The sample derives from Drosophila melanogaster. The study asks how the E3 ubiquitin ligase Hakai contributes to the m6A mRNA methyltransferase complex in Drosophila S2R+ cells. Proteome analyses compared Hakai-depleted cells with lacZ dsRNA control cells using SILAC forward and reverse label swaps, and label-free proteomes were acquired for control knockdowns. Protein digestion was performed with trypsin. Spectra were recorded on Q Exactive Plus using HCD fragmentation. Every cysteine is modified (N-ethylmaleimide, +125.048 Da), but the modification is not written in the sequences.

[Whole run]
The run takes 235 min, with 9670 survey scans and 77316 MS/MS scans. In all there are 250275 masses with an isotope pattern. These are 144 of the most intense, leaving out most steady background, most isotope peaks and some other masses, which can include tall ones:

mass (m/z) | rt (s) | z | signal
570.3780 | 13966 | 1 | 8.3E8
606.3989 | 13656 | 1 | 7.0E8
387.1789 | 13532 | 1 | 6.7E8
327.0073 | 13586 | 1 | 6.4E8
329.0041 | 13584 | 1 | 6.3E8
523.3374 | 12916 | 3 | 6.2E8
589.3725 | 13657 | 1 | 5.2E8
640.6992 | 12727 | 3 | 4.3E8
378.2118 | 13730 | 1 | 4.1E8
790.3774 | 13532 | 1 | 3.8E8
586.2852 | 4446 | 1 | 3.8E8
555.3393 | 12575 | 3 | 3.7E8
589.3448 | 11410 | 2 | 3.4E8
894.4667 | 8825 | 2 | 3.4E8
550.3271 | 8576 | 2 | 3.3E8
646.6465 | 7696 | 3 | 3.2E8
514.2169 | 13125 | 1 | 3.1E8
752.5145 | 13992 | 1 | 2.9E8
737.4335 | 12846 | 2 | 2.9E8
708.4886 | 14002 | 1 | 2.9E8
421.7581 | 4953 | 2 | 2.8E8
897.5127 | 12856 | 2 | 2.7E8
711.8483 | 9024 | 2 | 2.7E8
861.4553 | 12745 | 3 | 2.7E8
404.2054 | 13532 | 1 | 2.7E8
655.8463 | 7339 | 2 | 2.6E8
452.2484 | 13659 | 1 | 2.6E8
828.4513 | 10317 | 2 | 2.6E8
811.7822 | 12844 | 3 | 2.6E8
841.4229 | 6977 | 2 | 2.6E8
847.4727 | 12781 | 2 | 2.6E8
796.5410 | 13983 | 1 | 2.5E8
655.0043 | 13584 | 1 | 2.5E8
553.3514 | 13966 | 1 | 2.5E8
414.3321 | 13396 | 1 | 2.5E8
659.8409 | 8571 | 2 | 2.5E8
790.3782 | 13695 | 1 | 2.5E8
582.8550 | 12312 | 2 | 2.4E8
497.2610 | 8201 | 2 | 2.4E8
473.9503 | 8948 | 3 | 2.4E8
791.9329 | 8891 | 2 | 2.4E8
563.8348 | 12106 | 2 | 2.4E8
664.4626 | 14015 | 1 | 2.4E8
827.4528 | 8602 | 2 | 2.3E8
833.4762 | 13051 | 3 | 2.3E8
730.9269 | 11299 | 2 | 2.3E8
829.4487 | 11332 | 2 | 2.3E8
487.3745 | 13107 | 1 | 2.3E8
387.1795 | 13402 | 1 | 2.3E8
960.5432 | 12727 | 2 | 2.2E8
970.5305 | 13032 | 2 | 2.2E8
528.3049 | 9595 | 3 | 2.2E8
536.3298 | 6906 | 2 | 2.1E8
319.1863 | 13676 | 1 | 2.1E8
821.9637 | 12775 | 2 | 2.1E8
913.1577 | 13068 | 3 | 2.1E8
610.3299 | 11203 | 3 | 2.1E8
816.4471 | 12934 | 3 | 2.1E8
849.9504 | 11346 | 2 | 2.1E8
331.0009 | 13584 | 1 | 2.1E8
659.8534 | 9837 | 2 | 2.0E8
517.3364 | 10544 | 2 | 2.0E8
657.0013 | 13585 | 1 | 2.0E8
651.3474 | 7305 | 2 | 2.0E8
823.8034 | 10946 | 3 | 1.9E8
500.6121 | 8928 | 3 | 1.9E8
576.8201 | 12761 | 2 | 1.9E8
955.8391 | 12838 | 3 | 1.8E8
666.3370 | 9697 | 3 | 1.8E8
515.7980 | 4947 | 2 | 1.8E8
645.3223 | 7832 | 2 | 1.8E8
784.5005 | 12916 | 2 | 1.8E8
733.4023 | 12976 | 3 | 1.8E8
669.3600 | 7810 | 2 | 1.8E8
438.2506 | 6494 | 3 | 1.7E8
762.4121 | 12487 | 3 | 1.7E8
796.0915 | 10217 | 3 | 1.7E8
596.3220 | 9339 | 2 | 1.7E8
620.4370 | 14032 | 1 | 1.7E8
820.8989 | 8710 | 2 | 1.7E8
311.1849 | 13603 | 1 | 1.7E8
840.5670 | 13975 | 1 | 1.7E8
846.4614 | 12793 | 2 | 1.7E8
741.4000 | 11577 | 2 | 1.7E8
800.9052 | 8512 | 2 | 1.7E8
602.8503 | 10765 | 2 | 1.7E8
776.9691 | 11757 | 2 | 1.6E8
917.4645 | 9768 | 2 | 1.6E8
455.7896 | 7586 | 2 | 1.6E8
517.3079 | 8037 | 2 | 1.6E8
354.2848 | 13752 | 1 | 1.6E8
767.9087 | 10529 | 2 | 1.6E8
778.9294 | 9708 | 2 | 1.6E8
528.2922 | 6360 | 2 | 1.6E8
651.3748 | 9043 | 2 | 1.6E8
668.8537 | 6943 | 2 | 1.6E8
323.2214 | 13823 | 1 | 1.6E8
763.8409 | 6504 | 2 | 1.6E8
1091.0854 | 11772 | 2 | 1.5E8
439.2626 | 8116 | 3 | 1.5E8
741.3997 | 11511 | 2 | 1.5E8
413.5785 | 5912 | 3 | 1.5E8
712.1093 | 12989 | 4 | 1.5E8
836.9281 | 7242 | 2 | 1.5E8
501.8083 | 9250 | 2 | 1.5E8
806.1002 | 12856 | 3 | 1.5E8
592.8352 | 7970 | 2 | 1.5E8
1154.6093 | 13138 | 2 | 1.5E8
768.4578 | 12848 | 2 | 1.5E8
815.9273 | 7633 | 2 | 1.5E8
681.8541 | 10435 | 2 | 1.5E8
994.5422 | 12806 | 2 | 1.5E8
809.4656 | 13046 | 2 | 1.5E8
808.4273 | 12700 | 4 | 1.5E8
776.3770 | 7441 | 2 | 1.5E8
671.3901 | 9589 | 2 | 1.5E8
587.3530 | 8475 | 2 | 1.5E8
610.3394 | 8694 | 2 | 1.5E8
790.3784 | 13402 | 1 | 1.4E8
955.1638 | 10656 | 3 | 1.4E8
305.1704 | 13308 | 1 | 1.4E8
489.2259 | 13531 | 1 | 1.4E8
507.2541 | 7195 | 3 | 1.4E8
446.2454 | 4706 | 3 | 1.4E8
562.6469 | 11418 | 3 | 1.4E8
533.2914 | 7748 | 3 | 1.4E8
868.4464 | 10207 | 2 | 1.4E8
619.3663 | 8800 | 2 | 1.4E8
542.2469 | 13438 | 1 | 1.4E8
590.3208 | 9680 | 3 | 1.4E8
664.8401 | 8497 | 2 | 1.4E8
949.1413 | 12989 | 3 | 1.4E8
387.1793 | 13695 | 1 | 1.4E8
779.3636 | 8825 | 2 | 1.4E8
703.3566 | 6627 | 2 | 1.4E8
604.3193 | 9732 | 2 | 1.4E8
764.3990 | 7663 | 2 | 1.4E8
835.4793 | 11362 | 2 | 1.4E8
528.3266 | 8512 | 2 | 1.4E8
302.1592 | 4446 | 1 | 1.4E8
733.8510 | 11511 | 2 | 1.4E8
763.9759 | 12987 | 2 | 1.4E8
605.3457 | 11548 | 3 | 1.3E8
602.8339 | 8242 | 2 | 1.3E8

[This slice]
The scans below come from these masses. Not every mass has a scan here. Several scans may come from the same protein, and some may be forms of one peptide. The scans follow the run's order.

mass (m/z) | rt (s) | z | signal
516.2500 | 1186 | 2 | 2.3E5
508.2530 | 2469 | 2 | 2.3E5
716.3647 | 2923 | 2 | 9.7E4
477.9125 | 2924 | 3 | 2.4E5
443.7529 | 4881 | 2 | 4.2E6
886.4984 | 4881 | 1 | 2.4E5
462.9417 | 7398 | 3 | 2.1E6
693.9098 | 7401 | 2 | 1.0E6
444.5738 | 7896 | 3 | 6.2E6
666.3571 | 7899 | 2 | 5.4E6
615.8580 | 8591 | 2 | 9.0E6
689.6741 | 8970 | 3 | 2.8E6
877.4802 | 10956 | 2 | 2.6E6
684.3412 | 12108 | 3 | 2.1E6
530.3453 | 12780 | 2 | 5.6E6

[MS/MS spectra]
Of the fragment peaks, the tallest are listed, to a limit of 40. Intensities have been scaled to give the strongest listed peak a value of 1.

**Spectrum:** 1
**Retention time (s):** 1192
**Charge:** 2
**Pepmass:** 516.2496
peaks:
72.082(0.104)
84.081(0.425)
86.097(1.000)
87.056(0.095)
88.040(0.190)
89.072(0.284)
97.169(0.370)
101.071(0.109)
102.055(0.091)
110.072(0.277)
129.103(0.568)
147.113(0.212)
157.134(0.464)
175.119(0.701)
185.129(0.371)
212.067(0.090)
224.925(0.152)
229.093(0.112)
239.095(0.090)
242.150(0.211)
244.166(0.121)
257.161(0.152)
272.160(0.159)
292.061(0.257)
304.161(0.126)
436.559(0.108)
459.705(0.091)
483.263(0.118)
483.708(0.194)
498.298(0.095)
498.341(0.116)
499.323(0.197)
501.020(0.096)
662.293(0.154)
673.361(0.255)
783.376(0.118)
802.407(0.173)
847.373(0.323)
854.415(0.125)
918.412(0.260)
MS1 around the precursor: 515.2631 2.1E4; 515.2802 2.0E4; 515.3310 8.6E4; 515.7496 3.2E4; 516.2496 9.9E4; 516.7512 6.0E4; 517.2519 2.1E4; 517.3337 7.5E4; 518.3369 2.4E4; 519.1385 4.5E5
First choice: IAGQM[Oxidation]PQDR
Estimated probability: 0.99
Annotation:
86.097,imm(L/I)
88.040,imm(D)
101.071,imm(Q)
157.134,a2
175.119,y1
185.129,b2
242.150,b3
459.705,y8²⁺
662.293,y5
783.376,y7-CH4SO
847.373,y7
854.415,y8-CH4SO
918.412,y8

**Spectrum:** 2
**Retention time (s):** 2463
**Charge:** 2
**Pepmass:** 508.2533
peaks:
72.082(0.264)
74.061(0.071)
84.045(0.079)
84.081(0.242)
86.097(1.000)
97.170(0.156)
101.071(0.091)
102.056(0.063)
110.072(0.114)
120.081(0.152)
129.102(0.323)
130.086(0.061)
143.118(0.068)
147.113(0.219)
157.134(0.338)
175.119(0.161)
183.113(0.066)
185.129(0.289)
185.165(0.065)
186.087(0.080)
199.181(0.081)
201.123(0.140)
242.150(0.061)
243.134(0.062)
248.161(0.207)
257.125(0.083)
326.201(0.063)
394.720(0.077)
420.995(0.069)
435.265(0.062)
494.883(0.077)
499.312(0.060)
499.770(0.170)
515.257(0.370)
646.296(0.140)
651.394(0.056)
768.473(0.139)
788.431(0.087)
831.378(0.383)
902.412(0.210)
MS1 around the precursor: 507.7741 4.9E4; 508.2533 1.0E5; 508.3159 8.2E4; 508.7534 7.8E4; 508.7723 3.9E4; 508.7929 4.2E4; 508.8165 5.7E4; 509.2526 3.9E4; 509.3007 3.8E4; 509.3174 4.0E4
Relative to scan 1, the neutral mass is about 15.99 Da lighter. Recurring here: scan 1's b2, b3 and y1. Moved by the same mass: scan 1's y5 to 646.296, y7 to 831.378, y8 to 902.412.
First choice: IAGQMPQDR
Estimated probability: 0.99
Annotation:
84.045,imm(Q-NH3)
86.097,imm(L/I)
101.071,imm(Q)
157.134,a2
175.119,y1
185.129,b2
186.087,GQ internal
242.150,b3
257.125,AGQ internal
515.257,y4
646.296,y5
831.378,y7
902.412,y8

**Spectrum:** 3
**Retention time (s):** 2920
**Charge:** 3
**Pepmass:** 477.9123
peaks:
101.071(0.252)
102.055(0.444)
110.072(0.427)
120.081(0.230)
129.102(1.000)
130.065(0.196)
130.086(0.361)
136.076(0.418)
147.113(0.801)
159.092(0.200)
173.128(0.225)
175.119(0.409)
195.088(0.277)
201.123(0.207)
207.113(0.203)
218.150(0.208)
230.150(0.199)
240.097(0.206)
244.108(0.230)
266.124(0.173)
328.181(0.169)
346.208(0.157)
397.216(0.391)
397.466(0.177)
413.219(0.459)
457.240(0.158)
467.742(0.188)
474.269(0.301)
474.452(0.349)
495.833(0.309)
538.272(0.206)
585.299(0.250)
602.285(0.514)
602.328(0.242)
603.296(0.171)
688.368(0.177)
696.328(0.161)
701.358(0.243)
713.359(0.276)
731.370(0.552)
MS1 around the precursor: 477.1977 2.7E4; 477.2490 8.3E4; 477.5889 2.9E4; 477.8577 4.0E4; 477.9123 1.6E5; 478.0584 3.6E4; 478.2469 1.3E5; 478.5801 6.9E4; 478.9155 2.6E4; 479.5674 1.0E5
First choice: TKGWEVEQQQAK
Estimated probability: 0.99
Annotation:
101.071,imm(Q)
102.055,imm(E)
129.102,y1-H2O
130.086,y1-NH3
147.113,y1
159.092,imm(W)
201.123,y2-NH3
218.150,y2
230.150,b2
346.208,y3
457.240,y4-NH3
474.269,y4
585.299,y5-NH3
602.285,b5
602.328,y5
701.358,b6
713.359,y6-H2O
731.370,y6

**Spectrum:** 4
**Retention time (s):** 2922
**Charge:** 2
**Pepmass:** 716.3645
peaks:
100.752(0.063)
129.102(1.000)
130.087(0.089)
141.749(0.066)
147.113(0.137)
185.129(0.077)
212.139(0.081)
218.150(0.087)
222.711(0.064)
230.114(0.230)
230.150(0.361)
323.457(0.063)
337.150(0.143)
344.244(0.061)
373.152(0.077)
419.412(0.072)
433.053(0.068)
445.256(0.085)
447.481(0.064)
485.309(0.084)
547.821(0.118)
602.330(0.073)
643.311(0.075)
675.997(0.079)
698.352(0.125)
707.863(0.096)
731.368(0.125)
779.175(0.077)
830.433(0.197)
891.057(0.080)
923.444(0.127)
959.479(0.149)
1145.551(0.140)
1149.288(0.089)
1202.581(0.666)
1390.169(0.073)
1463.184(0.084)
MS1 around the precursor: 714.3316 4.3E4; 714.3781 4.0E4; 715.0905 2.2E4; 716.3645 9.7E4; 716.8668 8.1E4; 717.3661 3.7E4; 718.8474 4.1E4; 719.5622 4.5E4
The same neutral mass as scan 3, at another charge and at about the same time. The peaks in common include scan 3's b2, y1, y2, y5 and y6.
First choice: TKGWEVEQQQAK
Estimated probability: 0.99
Annotation:
129.102,y1-H2O
130.087,y1-NH3
147.113,y1
212.139,b2-H2O
218.150,y2
230.150,b2
373.152,GWE internal
602.330,y5
643.311,b11²⁺
731.368,y6
830.433,y7
959.479,y8
1145.551,y9
1202.581,y10

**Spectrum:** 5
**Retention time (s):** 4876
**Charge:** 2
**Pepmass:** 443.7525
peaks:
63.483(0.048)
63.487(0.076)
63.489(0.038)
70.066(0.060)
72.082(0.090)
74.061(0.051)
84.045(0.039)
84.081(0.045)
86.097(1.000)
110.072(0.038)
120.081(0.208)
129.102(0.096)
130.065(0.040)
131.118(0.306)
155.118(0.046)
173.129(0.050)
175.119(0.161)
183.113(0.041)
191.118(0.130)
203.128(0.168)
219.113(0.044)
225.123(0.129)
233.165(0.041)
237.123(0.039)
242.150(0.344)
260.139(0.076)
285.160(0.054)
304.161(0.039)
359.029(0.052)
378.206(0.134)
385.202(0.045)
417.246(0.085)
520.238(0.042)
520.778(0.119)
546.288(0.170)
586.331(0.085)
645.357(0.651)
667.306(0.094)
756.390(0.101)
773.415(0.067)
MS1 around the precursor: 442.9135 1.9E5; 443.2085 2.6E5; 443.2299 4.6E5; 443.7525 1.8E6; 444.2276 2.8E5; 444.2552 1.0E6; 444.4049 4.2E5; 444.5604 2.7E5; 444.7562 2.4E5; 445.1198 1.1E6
First choice: LQVEIER
Estimated probability: 0.99
Annotation:
72.082,imm(V)
84.045,imm(E-H2O)
86.097,imm(L/I)
175.119,y1
225.123,b2-NH3
242.150,b2
304.161,y2
378.206,y6-H2O²⁺
417.246,y3
546.288,y4
645.357,y5
756.390,y6-NH3
773.415,y6

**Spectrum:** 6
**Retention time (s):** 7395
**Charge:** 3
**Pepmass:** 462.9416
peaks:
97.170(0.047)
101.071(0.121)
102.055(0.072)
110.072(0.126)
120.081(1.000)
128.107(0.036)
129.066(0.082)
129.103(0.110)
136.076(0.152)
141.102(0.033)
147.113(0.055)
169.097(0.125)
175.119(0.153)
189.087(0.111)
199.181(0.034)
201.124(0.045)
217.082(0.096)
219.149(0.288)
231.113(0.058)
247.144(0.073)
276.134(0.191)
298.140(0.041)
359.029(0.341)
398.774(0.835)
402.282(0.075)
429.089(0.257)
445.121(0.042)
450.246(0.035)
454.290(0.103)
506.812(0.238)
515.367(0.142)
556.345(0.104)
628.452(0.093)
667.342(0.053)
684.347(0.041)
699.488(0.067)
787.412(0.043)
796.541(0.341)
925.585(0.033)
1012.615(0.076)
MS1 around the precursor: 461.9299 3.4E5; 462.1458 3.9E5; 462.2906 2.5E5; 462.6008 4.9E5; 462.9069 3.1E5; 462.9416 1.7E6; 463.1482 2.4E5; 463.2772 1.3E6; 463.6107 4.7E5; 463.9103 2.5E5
First choice: GAFVSEPAILVKR
Estimated probability: 0.99
Annotation:
101.071,a2
102.055,imm(E)
120.081,imm(F)
129.066,b2
141.102,PA-CO internal
169.097,PA internal
175.119,y1
189.087,SE-CO internal
217.082,SE internal
219.149,FV-CO internal
247.144,FV internal
276.134,b3
298.140,EPA internal
398.774,y7²⁺
402.282,y3
454.290,y8-H2O²⁺
506.812,y9²⁺
515.367,y4
556.345,y10²⁺
628.452,y5
699.488,y6
796.541,y7
925.585,y8
1012.615,y9

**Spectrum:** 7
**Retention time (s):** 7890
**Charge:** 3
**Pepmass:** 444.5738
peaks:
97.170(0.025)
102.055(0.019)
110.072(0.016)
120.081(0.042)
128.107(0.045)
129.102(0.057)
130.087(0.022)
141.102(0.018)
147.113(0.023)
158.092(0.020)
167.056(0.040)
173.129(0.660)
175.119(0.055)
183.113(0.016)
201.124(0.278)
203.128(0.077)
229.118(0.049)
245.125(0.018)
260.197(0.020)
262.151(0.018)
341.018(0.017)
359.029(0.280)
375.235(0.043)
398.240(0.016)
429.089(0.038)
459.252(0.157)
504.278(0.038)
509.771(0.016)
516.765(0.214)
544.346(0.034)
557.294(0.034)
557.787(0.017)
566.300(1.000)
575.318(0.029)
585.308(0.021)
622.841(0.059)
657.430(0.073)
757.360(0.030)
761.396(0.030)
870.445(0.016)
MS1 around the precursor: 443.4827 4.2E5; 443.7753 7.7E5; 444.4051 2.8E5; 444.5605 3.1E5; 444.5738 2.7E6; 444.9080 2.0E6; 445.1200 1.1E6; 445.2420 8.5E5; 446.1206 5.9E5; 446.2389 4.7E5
First choice: SLVDRWAELSR
Estimated probability: 0.99
Annotation:
102.055,imm(E)
158.092,y1-NH3
173.129,a2
175.119,y1
183.113,b2-H2O
201.124,b2
245.125,y2-NH3
262.151,y2
375.235,y3
459.252,y7²⁺
504.278,y4
516.765,y8²⁺
557.787,y9-NH3²⁺
566.300,y9²⁺
575.318,y5
622.841,y10²⁺
761.396,y6

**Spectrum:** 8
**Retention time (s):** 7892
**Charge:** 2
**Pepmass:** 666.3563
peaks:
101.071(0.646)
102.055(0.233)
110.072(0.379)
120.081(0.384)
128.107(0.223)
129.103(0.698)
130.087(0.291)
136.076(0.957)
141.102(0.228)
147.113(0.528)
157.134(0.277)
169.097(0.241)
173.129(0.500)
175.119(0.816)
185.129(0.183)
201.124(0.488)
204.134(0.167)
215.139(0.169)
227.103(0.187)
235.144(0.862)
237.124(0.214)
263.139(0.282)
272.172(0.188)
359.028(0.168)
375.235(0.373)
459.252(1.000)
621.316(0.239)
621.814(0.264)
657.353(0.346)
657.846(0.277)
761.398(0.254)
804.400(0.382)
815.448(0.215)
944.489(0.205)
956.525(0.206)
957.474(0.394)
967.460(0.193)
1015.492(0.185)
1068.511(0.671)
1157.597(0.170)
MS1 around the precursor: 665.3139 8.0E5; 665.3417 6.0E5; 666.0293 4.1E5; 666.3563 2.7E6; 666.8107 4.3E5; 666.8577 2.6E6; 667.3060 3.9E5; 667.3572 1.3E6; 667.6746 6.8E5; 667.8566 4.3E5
The same neutral mass as scan 7, at another charge and at about the same time. Recurring here: that scan's b2, y1, y3, y6 and y7²⁺.
First choice: SLVDRWAELSR
Estimated probability: 0.99
Annotation:
102.055,imm(E)
173.129,a2
175.119,y1
201.124,b2
375.235,y3
459.252,y7²⁺
657.353,parent-H2O²⁺
657.846,parent-NH3²⁺
761.398,y6
957.474,b8
1015.492,y8-NH3
1157.597,b10

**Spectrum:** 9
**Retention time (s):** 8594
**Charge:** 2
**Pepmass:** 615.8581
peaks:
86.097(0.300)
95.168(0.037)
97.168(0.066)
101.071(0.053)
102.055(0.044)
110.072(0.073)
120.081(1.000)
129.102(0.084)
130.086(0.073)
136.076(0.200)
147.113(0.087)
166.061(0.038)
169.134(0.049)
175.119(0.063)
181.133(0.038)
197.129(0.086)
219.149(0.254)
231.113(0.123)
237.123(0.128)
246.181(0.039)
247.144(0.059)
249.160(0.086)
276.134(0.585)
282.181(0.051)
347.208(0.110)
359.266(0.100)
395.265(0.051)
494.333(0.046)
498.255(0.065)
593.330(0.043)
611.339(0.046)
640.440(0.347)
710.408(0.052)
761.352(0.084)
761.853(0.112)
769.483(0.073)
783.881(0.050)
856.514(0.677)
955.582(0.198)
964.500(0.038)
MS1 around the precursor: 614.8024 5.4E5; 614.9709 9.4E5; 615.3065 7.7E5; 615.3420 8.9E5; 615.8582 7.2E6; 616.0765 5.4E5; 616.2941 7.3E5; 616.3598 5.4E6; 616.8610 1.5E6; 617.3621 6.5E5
Against scan 6, this peptide measures about 156.10 Da lighter. The peaks in common include that scan's b3. Moved by the same mass: that scan's y3 to 246.181 (y2 here), y4 to 359.266 (y3 here), y7 to 640.440 (y6 here), y8 to 769.483 (y7 here), y9 to 856.514 (y8 here).
First choice: GAFVSEPAILVK
Estimated probability: 0.99
Annotation:
86.097,imm(L/I)
101.071,a2
102.055,imm(E)
120.081,imm(F)
129.102,y1-H2O
130.086,y1-NH3
147.113,y1
219.149,FV-CO internal
246.181,y2
247.144,FV internal
276.134,b3
282.181,PAI internal
359.266,y3
395.265,PAIL internal
494.333,PAILV internal
640.440,y6
769.483,y7
856.514,y8
955.582,y9

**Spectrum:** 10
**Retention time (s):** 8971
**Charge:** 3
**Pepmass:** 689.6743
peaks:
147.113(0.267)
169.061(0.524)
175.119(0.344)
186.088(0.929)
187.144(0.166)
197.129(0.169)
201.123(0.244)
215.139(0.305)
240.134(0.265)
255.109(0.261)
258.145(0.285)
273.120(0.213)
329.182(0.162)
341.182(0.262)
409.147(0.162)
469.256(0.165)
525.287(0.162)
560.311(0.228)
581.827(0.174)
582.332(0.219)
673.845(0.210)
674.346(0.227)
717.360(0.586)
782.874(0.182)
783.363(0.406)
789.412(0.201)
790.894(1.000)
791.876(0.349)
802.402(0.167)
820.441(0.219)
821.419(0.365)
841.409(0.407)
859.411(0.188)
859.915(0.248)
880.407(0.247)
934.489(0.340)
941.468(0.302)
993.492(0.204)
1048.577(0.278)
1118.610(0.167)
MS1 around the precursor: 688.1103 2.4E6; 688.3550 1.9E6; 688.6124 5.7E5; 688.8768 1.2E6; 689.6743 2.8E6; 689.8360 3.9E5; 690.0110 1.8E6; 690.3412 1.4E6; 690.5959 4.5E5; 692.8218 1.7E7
First choice: ANSLVQEANFLAEEM[Oxidation]EKK
Estimated probability: 0.90
Annotation:
147.113,y1
169.061,b2-NH3
186.088,b2
255.109,b3-H2O
273.120,b3
782.874,y13-H2O²⁺
783.363,y13-NH3²⁺
791.876,y13²⁺
841.409,y14²⁺
880.407,y7
941.468,y16²⁺
993.492,y8
Probably co-isolated: ASVALNTHLFFR, charge 2, m/z 688.38; its peaks: y1 175.119, b3 258.145, b4 329.182, y3 469.256, y7 934.489, y9 1118.610

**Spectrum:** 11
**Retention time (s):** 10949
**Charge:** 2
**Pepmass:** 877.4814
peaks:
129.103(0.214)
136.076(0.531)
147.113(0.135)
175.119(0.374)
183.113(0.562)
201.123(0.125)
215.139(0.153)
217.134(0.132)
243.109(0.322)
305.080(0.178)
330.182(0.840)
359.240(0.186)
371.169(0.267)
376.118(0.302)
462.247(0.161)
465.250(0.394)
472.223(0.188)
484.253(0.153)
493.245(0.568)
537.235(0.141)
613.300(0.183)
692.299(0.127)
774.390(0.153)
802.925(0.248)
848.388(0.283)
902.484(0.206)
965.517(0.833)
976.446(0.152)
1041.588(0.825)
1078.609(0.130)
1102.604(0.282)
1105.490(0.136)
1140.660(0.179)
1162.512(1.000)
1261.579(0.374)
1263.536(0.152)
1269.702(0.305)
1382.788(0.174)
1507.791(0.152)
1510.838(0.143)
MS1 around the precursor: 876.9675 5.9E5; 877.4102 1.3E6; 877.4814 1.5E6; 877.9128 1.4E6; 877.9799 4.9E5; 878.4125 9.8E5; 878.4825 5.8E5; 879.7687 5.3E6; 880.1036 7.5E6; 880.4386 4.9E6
First choice: NQQLEVPFIAFYRK as its M+1 isotope
Estimated probability: 0.80
Annotation:
129.103,y1-H2O
136.076,imm(Y)
147.113,y1
243.109,b2
371.169,b3
484.253,b4
613.300,b5
1041.588,y8
1140.660,y9
1269.702,y10
1382.788,y11
1510.838,y12

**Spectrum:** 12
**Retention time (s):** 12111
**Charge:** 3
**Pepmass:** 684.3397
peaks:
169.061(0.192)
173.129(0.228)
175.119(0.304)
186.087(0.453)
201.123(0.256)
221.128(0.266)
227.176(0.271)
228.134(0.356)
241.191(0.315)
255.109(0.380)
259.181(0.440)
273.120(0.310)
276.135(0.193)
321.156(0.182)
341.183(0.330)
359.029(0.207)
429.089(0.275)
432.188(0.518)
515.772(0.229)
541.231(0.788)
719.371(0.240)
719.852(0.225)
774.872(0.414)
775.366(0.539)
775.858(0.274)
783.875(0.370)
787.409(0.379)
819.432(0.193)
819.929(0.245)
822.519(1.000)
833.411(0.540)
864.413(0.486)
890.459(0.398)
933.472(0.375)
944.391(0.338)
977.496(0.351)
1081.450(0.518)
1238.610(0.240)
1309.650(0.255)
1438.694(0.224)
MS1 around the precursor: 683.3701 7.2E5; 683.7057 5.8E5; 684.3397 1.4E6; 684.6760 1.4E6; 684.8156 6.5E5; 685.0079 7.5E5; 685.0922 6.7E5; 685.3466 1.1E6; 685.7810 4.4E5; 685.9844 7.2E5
Compared with scan 10, this peptide measures about 16.00 Da lighter. Shared peaks include scan 10's b2 and b3. Shifted by that mass, divided by the ion's charge: that scan's y7 to 864.413, y8 to 977.496, y13²⁺ to 783.875, y14²⁺ to 833.411, y16²⁺ to 933.472.
First choice: ANSLVQEANFLAEEMEKK
Estimated probability: 0.99
Annotation:
169.061,b2-NH3
186.087,b2
255.109,b3-H2O
273.120,b3
719.852,y12²⁺
774.872,y13-H2O²⁺
775.366,y6-H2O
783.875,y13²⁺
833.411,y14²⁺
864.413,y7
933.472,y16²⁺
977.496,y8
1238.610,y10
1309.650,y11
1438.694,y12

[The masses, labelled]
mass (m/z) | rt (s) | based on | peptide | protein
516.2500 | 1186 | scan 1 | IAGQM[Oxidation]PQDR | Khc-73
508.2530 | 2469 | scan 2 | IAGQMPQDR | Khc-73
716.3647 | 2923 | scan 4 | TKGWEVEQQQAK | Khc-73
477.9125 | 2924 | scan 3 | TKGWEVEQQQAK | Khc-73
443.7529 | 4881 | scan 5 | LQVEIER | Khc-73
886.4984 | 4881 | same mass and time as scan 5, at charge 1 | LQVEIER | Khc-73
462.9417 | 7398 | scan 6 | GAFVSEPAILVKR | Khc-73
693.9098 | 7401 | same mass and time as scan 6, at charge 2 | GAFVSEPAILVKR | Khc-73
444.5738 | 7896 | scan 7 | SLVDRWAELSR | Khc-73
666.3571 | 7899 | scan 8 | SLVDRWAELSR | Khc-73
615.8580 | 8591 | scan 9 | GAFVSEPAILVK | Khc-73
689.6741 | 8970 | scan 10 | ANSLVQEANFLAEEM[Oxidation]EKK | Khc-73
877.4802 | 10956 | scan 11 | NQQLEVPFIAFYRK as its M+1 isotope (uncertain) | Spt6, if the peptide is right
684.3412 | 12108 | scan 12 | ANSLVQEANFLAEEMEKK | Khc-73
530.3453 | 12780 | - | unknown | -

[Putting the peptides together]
- Scans 1, 2, 3, 4, 5, 6, 7, 8, 9, 10 and 12: 7 peptides of Kinesin heavy chain 73, isoform E (Khc-73, A0A0B4KFR5). These scans cover residues 678-695, 716-728, 817-832, 949-960 and 963-973 of its 1957 residues.